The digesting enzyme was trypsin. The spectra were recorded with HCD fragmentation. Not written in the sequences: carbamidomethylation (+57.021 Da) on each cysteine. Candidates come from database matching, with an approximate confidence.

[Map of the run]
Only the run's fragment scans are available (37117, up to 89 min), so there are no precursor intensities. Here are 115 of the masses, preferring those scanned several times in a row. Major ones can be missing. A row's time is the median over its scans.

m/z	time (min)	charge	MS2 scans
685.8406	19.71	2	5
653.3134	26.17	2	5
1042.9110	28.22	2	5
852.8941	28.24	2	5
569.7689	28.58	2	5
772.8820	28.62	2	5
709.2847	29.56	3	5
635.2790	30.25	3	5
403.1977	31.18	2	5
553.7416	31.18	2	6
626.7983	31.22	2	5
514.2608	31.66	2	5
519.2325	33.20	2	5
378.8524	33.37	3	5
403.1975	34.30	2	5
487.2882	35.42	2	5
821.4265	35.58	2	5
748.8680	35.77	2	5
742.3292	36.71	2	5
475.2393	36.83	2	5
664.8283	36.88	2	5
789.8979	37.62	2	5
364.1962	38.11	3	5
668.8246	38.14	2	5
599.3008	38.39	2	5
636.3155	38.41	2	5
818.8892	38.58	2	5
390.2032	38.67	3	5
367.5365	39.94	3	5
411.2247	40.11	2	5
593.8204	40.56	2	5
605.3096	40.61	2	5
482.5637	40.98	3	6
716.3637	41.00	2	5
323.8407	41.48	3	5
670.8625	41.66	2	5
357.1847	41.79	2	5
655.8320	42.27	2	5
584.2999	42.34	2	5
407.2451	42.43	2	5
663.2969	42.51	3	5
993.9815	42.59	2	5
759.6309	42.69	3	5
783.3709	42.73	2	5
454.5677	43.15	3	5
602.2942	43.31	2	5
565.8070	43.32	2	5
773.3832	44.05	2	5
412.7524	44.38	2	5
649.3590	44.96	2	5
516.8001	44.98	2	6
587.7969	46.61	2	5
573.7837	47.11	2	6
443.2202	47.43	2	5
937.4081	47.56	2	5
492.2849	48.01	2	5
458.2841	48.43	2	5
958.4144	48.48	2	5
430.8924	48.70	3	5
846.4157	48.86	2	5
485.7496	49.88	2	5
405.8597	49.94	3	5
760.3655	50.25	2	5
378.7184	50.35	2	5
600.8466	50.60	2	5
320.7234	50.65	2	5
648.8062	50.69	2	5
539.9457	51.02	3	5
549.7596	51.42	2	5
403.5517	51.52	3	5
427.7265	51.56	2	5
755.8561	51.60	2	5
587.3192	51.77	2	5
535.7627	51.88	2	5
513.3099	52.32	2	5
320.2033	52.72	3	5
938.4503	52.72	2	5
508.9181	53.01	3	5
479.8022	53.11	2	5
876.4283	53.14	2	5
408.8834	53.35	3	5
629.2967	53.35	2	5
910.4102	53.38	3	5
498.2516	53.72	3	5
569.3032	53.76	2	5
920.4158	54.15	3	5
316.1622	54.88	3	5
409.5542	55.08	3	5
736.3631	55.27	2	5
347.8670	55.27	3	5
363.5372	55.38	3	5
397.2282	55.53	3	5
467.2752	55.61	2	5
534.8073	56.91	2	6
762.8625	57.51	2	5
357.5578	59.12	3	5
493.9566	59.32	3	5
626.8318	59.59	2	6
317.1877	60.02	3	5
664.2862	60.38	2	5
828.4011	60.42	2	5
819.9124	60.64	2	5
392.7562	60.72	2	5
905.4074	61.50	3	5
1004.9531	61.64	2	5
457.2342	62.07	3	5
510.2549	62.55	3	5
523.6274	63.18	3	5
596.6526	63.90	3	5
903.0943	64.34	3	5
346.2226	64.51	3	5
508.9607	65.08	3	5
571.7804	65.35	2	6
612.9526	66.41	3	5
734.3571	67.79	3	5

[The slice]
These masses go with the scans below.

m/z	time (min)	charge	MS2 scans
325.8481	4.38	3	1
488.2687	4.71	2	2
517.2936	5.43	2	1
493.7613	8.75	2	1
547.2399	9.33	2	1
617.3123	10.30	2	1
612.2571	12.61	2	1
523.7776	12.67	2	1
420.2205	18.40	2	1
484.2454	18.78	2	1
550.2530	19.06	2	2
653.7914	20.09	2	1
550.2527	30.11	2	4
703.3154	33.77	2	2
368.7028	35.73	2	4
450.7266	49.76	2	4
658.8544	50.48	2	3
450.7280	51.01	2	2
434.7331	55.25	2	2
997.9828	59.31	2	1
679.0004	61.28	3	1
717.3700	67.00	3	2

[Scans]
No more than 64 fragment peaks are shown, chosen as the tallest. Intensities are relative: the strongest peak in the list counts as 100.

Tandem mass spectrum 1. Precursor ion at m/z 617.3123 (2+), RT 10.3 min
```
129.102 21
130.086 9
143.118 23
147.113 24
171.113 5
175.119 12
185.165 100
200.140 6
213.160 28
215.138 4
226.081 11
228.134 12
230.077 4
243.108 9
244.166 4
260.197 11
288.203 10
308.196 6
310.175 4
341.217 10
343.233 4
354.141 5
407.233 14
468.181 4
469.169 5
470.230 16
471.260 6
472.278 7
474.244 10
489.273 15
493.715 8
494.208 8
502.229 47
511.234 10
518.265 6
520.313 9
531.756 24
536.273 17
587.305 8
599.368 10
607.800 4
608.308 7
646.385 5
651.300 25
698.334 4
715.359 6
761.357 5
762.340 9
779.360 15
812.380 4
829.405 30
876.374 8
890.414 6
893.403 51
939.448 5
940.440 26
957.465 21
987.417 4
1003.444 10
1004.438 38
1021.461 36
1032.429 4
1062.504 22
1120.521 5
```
Peak labels:
185.17  a2
893.40  y7
502.23  y8-H2O 2+
1004.44  y8-NH3
1021.46  y8
829.41  y7-CH4SO
213.16  b2
651.30  y5
147.11  y1
957.47  y8-CH4SO
129.10  y1-H2O
536.27  y4
779.36  y6
407.23  y3
228.13  internal VQ
260.20  y2
341.22  b3
1003.44  y8-H2O
511.23  y8 2+
243.11  internal QN
130.09  y1-NH3
762.34  y6-NH3
587.31  y5-CH4SO
876.37  y7-NH3
472.28  y4-CH4SO
608.31  p-H2O 2+
518.27  y4-H2O
200.14  internal VQ-CO
715.36  y6-CH4SO
1120.52  y9
761.36  y6-H2O
343.23  y3-CH4SO
Call: LVQNQDEM[Oxidation]LK, probability 70% / LVQNQDEM[Oxidation]IK, probability 30%
I/L variants: identical fragment masses.

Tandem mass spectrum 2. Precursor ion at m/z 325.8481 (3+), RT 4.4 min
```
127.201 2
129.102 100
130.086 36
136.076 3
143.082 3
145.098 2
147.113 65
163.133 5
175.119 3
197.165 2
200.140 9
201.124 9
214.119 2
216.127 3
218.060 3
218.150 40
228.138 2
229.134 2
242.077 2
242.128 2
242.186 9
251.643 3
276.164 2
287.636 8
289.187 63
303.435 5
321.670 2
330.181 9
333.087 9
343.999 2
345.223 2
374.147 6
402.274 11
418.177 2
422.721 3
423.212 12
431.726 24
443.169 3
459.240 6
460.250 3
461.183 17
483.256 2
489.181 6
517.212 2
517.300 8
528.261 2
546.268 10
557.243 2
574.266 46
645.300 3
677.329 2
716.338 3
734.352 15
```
Peak labels:
129.10  y1-H2O
147.11  y1
289.19  y3
574.27  b5
218.15  y2
130.09  y1-NH3
431.73  y8 2+
461.18  internal KGCD
734.35  y7
423.21  y8-NH3 2+
402.27  y4
546.27  a5
242.19  b2
201.12  y2-NH3
200.14  y2-H2O
333.09  internal GCD
517.30  y5
287.64  b5 2+
459.24  b4
143.08  internal AA
218.06  internal GC
716.34  y7-H2O
422.72  y8-H2O 2+
677.33  y6
145.10  y3 2+
557.24  b5-NH3
Call: IKGCDIAAK, probability 99%

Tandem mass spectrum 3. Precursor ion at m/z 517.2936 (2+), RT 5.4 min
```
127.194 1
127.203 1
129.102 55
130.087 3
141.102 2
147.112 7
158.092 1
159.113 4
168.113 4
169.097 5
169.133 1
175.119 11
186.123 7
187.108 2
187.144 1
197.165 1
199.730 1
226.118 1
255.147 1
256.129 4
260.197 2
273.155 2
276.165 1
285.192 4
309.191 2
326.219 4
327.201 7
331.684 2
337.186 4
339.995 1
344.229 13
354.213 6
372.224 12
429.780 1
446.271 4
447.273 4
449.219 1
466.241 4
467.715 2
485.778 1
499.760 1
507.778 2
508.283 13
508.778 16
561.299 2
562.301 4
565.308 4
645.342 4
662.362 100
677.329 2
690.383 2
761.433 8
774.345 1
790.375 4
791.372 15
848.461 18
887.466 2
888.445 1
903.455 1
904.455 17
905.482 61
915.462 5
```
Peak labels:
662.36  y5
905.48  y8
848.46  y7
508.78  p-NH3 2+
344.23  a4
508.28  p-H2O 2+
372.22  b4
175.12  y1
761.43  y6
186.12  b2
354.21  b4-H2O
169.10  b2-NH3
256.13  b3-NH3
565.31  y4
159.11  internal SV-CO
466.24  y3
168.11  b2-H2O
187.11  internal SV
331.68  y5 2+
273.16  b3
887.47  y8-H2O
255.15  b3-H2O
276.17  b6-NH3 2+
158.09  y1-NH3
Call: KGSVPVYQR, probability 99%

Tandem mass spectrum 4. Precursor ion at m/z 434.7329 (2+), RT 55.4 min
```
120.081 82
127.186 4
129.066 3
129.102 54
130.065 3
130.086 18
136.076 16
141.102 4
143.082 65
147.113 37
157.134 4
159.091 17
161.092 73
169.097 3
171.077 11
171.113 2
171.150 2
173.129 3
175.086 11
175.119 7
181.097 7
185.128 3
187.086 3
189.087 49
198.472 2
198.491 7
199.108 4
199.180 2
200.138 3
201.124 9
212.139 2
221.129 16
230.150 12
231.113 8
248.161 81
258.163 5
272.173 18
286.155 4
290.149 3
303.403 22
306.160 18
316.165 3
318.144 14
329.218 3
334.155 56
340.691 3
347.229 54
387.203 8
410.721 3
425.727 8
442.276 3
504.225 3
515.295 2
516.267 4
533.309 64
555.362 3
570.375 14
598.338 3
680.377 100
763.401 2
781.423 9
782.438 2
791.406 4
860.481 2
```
Peak labels:
680.38  y5
120.08  immonium F
248.16  y2
161.09  a2
533.31  y4
334.16  internal FW
347.23  y3
129.10  y1-H2O
189.09  b2
147.11  y1
306.16  internal FW-CO
130.09  y1-NH3
159.09  immonium W
318.14  b3-H2O
230.15  y2-H2O
171.08  b2-H2O
781.42  y6
201.12  internal VT
425.73  p-H2O 2+
387.20  internal WVT
258.16  internal WV-CO
286.16  internal WV
173.13  internal VT-CO
329.22  y3-H2O
504.23  b4-H2O
340.69  y5 2+
515.30  y4-H2O
Call: STFWVTK, probability 99%

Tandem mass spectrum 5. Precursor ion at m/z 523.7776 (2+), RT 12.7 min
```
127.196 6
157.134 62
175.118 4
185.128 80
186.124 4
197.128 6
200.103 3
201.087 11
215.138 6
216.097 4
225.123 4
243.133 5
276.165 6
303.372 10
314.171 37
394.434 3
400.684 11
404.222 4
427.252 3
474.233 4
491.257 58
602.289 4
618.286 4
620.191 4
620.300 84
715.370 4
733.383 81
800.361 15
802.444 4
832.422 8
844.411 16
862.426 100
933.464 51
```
Peak labels:
862.43  y7
620.30  y5
733.38  y6
185.13  b2
157.13  a2
491.26  y4
933.46  y8
314.17  b3
844.41  y7-H2O
201.09  internal AE
276.17  y2
215.14  internal EL-CO
243.13  internal EL
225.12  internal EL-H2O
175.12  y1
404.22  y3
715.37  y6-H2O
216.10  internal SQ
474.23  y4-NH3
602.29  y5-H2O
427.25  b4
Call: LAELESQTR, probability 99%

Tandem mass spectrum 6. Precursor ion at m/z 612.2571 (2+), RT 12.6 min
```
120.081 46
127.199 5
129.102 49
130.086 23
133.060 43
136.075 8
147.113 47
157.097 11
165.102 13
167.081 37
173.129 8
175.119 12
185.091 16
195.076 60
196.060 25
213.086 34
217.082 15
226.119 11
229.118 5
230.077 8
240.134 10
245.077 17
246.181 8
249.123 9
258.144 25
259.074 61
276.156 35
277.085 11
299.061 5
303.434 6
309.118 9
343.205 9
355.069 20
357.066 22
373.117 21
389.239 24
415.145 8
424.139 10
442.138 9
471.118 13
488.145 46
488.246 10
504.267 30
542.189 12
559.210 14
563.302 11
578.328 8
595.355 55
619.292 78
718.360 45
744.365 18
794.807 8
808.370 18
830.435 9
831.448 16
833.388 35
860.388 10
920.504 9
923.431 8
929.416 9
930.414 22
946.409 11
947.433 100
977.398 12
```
Peak labels:
947.43  y8
619.29  y5
259.07  b2-H2O
129.10  y1-H2O
147.11  y1
488.15  b4-H2O
718.36  y6
833.39  y7
276.16  y2
213.09  b2-CH4SO
504.27  y4
258.14  y2-H2O
389.24  y3
130.09  y1-NH3
373.12  b3-H2O
277.09  b2
929.42  y8-H2O
230.08  internal ND
229.12  internal DI
Call: EM[Oxidation]NDVDDIEK, probability 99%

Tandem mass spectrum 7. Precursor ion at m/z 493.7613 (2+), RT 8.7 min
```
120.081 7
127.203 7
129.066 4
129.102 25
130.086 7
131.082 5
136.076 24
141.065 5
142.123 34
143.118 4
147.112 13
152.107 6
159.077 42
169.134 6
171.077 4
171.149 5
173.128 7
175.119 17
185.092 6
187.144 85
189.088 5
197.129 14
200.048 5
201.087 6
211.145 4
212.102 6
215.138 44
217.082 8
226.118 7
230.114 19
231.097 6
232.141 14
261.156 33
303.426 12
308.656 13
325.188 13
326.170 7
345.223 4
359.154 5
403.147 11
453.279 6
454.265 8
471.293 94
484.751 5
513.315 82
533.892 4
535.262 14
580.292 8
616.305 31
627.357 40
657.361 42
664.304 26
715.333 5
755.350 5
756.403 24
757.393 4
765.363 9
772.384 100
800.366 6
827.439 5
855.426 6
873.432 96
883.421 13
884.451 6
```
Peak labels:
772.38  y7
873.43  y8
471.29  y4
187.14  a2
215.14  b2
657.36  y6
261.16  y2
129.10  y1-H2O
197.13  b2-H2O
325.19  internal PIN
147.11  y1
403.15  internal TDGE
454.27  y4-NH3
217.08  internal TD
130.09  y1-NH3
855.43  y8-H2O
453.28  y4-H2O
755.35  y7-NH3
189.09  internal TD-CO
211.15  internal PI
Call: ITDGEPINK, probability 98%

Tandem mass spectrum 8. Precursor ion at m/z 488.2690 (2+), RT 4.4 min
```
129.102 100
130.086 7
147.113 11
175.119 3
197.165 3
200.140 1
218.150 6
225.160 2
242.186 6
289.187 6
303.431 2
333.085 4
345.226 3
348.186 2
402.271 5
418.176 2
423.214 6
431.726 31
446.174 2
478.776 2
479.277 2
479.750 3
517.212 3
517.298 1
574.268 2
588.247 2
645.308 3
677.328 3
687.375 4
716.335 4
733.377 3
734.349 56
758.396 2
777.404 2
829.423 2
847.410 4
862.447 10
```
The same neutral mass as scan 2, in a different charge state and at about the same time. Recurring here: scan 2's y1, y2, y3, y4, y5, y6, y7 and y8 2+.
Peak labels:
129.10  y1-H2O
734.35  y7
431.73  y8 2+
147.11  y1
862.45  y8
130.09  y1-NH3
242.19  b2
289.19  y3
218.15  y2
423.21  y8-NH3 2+
402.27  y4
333.09  internal GCD
716.34  y7-H2O
479.75  p-NH3 2+
677.33  y6
574.27  b5
225.16  b2-NH3
829.42  b8
446.17  internal GCDI
200.14  y2-H2O
517.30  y5
Call: IKGCDIAAK, probability 99%

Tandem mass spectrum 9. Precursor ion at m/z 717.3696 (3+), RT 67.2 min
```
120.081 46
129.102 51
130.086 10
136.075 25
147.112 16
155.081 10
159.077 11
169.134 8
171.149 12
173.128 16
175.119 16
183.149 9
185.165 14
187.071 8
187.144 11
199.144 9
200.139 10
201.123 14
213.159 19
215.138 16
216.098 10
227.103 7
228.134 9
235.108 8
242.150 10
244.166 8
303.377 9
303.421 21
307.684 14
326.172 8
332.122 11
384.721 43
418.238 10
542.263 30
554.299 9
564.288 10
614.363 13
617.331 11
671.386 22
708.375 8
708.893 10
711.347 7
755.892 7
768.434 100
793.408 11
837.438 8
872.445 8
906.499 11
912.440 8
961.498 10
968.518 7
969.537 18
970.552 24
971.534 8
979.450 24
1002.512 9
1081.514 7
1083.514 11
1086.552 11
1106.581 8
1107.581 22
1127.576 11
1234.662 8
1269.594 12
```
Peak labels:
768.43  y8
384.72  y8 2+
1107.58  y11-H2O
671.39  y7
175.12  y1
307.68  y6 2+
614.36  y6
1269.59  b11
159.08  a2
418.24  y4
554.30  y11-H2O 2+
912.44  b8
187.07  b2
326.17  internal DLP
Call: GEPEEKLEIEDLPGPVGVSR, probability 90%

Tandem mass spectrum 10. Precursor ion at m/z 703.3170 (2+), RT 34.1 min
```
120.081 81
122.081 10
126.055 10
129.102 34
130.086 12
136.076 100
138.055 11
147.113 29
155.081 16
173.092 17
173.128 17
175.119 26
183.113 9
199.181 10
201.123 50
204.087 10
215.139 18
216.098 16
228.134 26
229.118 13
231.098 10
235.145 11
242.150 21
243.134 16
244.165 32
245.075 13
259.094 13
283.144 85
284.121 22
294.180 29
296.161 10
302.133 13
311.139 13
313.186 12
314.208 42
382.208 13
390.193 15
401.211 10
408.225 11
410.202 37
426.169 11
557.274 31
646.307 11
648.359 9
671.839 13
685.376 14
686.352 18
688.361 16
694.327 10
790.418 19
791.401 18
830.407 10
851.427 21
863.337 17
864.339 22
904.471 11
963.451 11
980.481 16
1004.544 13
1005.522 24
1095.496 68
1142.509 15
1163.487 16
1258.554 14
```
Peak labels:
136.08  immonium Y
283.14  a2
120.08  immonium F
1095.50  y9
129.10  y1-H2O
244.17  y2
147.11  y1
851.43  y7
688.36  y6
1258.55  y10
311.14  b2
130.09  y1-NH3
963.45  y8-NH3
426.17  b3
Call: FYDEYNQTTPK, probability 99%

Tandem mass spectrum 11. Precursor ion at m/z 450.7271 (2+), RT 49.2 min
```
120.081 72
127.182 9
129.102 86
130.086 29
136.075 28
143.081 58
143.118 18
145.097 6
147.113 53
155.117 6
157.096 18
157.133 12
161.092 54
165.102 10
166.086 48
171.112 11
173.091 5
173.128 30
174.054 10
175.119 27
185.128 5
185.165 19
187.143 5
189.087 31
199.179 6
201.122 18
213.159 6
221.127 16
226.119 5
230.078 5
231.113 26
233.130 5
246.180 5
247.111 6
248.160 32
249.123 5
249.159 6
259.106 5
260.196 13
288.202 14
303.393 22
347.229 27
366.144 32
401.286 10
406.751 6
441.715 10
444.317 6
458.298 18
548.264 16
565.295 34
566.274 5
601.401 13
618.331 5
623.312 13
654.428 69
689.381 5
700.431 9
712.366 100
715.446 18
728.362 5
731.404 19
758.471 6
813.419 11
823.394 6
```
Compared with scan 4, this peptide measures about 31.99 Da heavier. Shared peaks include scan 4's b2, y1, y2 and y3. Moved by the same mass: scan 4's y4 to 565.30, y5 to 712.37, y6 to 813.42.
Peak labels:
712.37  y5
129.10  y1-H2O
120.08  immonium F
161.09  a2
147.11  y1
565.30  y4
248.16  y2
189.09  b2
130.09  y1-NH3
347.23  y3
813.42  y6
Call: STFW[Dioxidation]VTK, probability 90%

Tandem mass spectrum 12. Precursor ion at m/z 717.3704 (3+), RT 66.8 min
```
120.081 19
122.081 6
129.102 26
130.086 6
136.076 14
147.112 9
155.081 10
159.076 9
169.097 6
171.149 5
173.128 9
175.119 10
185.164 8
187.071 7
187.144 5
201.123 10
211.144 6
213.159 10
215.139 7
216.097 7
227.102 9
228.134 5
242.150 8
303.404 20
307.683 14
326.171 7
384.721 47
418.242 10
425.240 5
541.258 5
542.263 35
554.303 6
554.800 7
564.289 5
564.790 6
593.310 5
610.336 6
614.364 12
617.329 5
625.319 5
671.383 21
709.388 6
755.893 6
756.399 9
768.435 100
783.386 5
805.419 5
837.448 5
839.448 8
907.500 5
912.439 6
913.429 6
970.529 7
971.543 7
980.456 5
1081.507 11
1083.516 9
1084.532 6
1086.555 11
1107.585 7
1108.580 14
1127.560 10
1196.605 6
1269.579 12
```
The same precursor as scan 9 and at about the same time. Shared peaks include scan 9's b11, y1, y4, y6, y6 2+, y7, y8 and y8 2+.
Peak labels:
768.44  y8
384.72  y8 2+
671.38  y7
1108.58  y11-NH3
307.68  y6 2+
1269.58  b11
614.36  y6
155.08  internal PG
175.12  y1
418.24  y4
159.08  a2
227.10  internal EP
1107.59  y11-H2O
187.07  b2
326.17  internal DLP
912.44  b8
211.14  internal LP
783.39  b7
Call: GEPEEKLEIEDLPGPVGVSR, probability 90%

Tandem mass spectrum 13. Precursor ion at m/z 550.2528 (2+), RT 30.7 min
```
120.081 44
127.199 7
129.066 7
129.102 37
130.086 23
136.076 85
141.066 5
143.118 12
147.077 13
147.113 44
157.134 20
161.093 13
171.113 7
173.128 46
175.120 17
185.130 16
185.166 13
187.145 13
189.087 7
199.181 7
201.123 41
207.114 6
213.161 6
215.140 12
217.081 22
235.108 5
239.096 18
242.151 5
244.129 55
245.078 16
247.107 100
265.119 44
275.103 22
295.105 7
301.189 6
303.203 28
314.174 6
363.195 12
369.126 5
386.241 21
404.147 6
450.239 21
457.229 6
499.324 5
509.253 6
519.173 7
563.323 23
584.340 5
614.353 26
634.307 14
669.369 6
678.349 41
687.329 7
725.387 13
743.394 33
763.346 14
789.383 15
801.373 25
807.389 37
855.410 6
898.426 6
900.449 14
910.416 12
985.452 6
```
Peak labels:
136.08  immonium Y
147.11  y1
265.12  a2
678.35  y6
129.10  y1-H2O
807.39  y7
743.39  y7-CH4SO
303.20  y3
614.35  y6-CH4SO
563.32  y5
130.09  y1-NH3
275.10  b2-H2O
386.24  y4-CH4SO
450.24  y4
789.38  y7-H2O
519.17  b4-H2O
404.15  b3-H2O
499.32  y5-CH4SO
Call: EYEDLM[Oxidation]GVK, probability 99%

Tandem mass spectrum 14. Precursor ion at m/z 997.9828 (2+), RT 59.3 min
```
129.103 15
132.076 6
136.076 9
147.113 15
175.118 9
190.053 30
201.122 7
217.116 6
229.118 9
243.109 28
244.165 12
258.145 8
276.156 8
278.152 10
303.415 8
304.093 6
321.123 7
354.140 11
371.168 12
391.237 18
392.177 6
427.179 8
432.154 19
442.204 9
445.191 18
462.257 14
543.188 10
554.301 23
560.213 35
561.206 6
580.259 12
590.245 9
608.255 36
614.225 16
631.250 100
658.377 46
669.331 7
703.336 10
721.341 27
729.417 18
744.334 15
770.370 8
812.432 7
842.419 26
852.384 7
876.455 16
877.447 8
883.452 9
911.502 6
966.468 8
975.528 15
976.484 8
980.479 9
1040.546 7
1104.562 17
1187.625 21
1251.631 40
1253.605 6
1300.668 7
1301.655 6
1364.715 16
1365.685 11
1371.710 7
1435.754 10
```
Peak labels:
631.25  b5
658.38  y6
1251.63  y11
560.21  b4
190.05  b1
243.11  internal NQ
1187.63  y11-CH4SO
432.15  b3
729.42  y7
1104.56  y10
876.46  y8
1364.72  y12
614.23  b5-NH3
975.53  y9
129.10  y1-H2O
744.33  b6
147.11  y1
462.26  y4
371.17  internal NQQ
1435.75  y13
543.19  b4-NH3
229.12  internal EV
442.20  internal NQQA
258.15  y2-H2O
276.16  y2
201.12  internal EV-CO
304.09  b2
Call: [Acetyl]-M[Oxidation]NQQAIFEVM[Oxidation]APVSVEK, probability 99%

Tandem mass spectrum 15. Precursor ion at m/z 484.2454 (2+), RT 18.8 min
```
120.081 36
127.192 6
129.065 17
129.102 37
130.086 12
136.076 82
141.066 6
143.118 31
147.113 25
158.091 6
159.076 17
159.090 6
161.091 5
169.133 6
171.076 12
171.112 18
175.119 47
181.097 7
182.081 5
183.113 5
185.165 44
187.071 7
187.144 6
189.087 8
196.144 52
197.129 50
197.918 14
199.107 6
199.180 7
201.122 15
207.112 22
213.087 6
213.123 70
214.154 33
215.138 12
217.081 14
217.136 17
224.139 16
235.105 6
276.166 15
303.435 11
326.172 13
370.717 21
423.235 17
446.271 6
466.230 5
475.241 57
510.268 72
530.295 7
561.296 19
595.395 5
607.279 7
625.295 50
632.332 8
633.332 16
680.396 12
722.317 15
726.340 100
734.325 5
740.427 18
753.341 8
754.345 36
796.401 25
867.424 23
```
Peak labels:
726.34  y6
510.27  y4
475.24  p-H2O 2+
625.30  y5
175.12  y1
120.08  immonium F
214.15  a2
423.24  y3
224.14  b2-H2O
276.17  y2
326.17  b3-NH3
607.28  y5-H2O
158.09  y1-NH3
Call: QITDSFTR, probability 99%

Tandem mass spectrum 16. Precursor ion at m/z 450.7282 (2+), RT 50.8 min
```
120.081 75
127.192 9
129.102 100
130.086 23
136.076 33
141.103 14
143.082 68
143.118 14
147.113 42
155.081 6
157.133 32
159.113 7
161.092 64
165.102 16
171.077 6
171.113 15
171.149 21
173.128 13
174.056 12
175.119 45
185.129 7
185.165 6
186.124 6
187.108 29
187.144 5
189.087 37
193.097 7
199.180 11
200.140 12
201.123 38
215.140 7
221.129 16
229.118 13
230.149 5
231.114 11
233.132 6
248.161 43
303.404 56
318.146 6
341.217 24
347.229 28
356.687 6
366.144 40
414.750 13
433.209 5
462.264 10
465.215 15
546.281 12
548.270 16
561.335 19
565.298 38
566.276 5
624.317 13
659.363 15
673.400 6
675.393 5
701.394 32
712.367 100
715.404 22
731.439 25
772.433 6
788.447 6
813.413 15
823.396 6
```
The same precursor as scan 11, but 2 min later. Shared peaks include scan 11's b2, y1, y2, y3, y4, y5 and y6.
Peak labels:
712.37  y5
129.10  y1-H2O
120.08  immonium F
161.09  a2
248.16  y2
147.11  y1
565.30  y4
189.09  b2
347.23  y3
130.09  y1-NH3
548.27  y4-NH3
813.41  y6
465.22  internal FW[Dioxidation]V
171.08  b2-H2O
318.15  b3-H2O
356.69  y5 2+
230.15  y2-H2O
Call: STFW[Dioxidation]VTK, probability 90%

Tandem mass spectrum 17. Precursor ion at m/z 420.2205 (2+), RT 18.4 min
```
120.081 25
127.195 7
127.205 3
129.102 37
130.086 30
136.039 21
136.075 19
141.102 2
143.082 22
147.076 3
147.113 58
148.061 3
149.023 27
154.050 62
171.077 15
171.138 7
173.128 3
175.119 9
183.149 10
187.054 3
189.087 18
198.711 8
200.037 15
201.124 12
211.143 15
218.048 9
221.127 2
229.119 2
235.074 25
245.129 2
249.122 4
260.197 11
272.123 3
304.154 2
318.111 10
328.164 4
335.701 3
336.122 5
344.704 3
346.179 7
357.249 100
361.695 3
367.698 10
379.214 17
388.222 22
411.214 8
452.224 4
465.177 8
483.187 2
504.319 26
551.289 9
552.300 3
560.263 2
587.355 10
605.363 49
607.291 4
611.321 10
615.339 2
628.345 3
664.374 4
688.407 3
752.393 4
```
Peak labels:
357.25  y3
147.11  y1
605.36  y5
129.10  y1-H2O
130.09  y1-NH3
504.32  y4
120.08  immonium F
235.07  b2
388.22  p-CH4SO 2+
211.14  internal PL
171.08  b2-CH4SO
260.20  y2
318.11  b3-H2O
367.70  y6-H2O 2+
587.36  y5-H2O
183.15  internal PL-CO
465.18  b4-H2O
411.21  p-H2O 2+
336.12  b3
249.12  internal TF
752.39  y6
272.12  b3-CH4SO
483.19  b4
221.13  internal TF-CO
245.13  internal FP
Call: SM[Oxidation]TFPLK, probability 99%

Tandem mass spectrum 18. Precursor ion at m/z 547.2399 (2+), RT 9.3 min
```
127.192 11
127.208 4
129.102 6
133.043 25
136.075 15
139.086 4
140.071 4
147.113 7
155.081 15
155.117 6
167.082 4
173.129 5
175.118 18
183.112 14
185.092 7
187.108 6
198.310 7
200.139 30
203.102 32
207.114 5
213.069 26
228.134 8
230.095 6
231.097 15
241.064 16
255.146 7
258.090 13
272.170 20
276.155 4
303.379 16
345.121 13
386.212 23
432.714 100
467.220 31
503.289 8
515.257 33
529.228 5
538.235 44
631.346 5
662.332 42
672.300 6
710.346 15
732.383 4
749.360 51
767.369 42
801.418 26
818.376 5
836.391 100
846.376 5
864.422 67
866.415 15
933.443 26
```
Peak labels:
836.39  y7
749.36  y6
538.24  p-H2O 2+
662.33  y5
515.26  y4
467.22  y8 2+
933.44  y8
133.04  a1
386.21  y3
272.17  y2
175.12  y1
345.12  b3
258.09  b2
255.15  y2-NH3
185.09  internal PS
230.10  a2
818.38  y7-H2O
167.08  internal PS-H2O
Call: CPSSFENPR, probability 99%

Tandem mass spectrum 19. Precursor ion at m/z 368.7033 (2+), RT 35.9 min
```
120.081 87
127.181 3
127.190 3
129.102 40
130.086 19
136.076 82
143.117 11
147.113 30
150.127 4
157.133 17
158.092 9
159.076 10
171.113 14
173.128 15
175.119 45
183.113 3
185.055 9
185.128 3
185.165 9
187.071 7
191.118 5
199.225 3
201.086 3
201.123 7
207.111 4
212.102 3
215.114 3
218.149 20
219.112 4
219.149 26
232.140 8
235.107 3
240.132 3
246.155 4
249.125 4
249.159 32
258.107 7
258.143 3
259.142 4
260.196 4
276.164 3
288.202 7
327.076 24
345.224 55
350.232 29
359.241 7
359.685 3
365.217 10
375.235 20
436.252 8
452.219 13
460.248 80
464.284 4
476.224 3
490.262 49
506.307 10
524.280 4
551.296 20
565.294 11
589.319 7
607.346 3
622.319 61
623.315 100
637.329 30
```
Peak labels:
120.08  immonium F
622.32  y6
129.10  y1-H2O
147.11  y1
218.15  y2
130.09  y1-NH3
171.11  b2
143.12  a2
565.29  y5
365.22  y3
436.25  y4
201.12  y2-NH3
258.11  internal GEA
Call: LGEAFAK with an M+1 precursor, probability 90%

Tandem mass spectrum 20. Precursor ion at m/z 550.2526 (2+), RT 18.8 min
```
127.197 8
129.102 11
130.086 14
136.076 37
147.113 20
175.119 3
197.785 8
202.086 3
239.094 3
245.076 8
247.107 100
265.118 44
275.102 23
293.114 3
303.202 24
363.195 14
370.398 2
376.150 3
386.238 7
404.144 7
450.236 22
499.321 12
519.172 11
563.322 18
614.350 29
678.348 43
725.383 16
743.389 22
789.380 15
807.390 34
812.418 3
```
Same precursor as scan 13, but 12 min earlier. Recurring here: that scan's y1, y3, y4, y5, y6 and y7.
Peak labels:
265.12  a2
678.35  y6
136.08  immonium Y
807.39  y7
614.35  y6-CH4SO
303.20  y3
275.10  b2-H2O
743.39  y7-CH4SO
450.24  y4
147.11  y1
563.32  y5
789.38  y7-H2O
130.09  y1-NH3
499.32  y5-CH4SO
129.10  y1-H2O
519.17  b4-H2O
245.08  internal ED
404.14  b3-H2O
386.24  y4-CH4SO
293.11  b2
376.15  internal DLM[Oxidation]
Call: EYEDLM[Oxidation]GVK, probability 99%

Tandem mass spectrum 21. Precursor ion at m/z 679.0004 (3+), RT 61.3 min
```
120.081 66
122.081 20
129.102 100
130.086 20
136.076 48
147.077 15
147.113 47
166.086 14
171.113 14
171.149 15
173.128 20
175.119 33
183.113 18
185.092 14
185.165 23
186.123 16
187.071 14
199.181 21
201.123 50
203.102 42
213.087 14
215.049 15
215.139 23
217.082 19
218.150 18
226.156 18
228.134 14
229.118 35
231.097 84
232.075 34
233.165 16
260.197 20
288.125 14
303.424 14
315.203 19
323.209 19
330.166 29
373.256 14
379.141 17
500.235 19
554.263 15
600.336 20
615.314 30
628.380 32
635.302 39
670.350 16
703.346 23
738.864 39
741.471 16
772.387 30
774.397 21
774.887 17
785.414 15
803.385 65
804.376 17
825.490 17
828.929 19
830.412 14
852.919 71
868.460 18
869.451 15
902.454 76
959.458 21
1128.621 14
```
Peak labels:
129.10  y1-H2O
902.45  y16 2+
120.08  immonium F
147.11  y1
232.08  b2
772.39  y14 2+
330.17  internal LSE
130.09  y1-NH3
260.20  y2
600.34  y5
828.93  y15 2+
323.21  internal PKP
825.49  y7
379.14  b3
Call: ACFLSESTENAPKPQDLK, probability 90%

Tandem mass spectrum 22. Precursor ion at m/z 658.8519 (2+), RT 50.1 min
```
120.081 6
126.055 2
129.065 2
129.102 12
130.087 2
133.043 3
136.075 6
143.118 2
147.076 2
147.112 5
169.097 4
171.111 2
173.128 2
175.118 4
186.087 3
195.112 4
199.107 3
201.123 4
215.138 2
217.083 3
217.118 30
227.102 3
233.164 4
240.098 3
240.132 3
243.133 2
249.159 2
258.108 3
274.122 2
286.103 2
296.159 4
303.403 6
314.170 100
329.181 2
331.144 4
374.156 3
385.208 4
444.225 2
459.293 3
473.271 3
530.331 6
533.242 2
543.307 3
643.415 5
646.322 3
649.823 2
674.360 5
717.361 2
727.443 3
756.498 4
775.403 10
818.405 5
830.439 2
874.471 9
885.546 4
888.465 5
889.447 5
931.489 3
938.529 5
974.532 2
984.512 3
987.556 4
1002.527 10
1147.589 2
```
Peak labels:
129.10  y1-H2O
530.33  y5
643.42  y6
147.11  y1
756.50  y7
201.12  y2-NH3
885.55  y8
459.29  y4
147.08  a2
130.09  y1-NH3
329.18  y3-NH3
286.10  b3-H2O
Call: SSEQELIALQAK, probability 90%

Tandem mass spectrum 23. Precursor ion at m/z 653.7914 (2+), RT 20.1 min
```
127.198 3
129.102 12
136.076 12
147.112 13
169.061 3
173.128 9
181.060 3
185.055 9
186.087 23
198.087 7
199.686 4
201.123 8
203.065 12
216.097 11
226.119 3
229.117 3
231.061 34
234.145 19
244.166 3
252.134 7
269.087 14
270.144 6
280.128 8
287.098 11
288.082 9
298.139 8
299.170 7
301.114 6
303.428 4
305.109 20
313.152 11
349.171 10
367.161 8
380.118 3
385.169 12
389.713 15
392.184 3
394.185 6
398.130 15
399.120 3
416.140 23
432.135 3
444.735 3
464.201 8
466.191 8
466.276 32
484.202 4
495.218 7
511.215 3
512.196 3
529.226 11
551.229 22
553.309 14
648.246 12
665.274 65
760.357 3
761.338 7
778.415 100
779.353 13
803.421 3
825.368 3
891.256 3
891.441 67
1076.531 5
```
Peak labels:
891.44  y8
665.27  y6
231.06  b2
416.14  b4
186.09  internal GQ
551.23  y5
234.15  y2
398.13  b4-H2O
147.11  y1
203.07  a2
648.25  y6-NH3
129.10  y1-H2O
529.23  b5
349.17  y3
288.08  b3
464.20  y4
299.17  internal GQL
761.34  y7-NH3
301.11  internal DGQ
1076.53  y10
512.20  b5-NH3
760.36  y7-H2O
432.14  internal NSDD
399.12  b4-NH3
825.37  b8-H2O
511.22  b5-H2O
Call: DDGQLLNSDDSK, probability 99%

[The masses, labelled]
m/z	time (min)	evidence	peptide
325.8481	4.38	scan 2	IKGCDIAAK
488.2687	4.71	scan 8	IKGCDIAAK
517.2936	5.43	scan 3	KGSVPVYQR
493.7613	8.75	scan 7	ITDGEPINK
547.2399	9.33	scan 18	CPSSFENPR
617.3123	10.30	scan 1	LVQNQDEM[Oxidation]LK (I or L uncertain)
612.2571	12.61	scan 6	EM[Oxidation]NDVDDIEK
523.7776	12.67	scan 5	LAELESQTR
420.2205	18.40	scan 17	SM[Oxidation]TFPLK
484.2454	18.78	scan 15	QITDSFTR
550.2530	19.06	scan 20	EYEDLM[Oxidation]GVK
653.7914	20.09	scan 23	DDGQLLNSDDSK
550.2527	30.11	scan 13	EYEDLM[Oxidation]GVK
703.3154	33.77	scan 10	FYDEYNQTTPK
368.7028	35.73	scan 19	LGEAFAK with an M+1 precursor
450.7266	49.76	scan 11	STFW[Dioxidation]VTK
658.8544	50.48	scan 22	SSEQELIALQAK
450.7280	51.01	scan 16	STFW[Dioxidation]VTK
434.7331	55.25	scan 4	STFWVTK
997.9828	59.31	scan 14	[Acetyl]-M[Oxidation]NQQAIFEVM[Oxidation]APVSVEK
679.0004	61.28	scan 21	ACFLSESTENAPKPQDLK
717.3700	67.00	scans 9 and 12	GEPEEKLEIEDLPGPVGVSR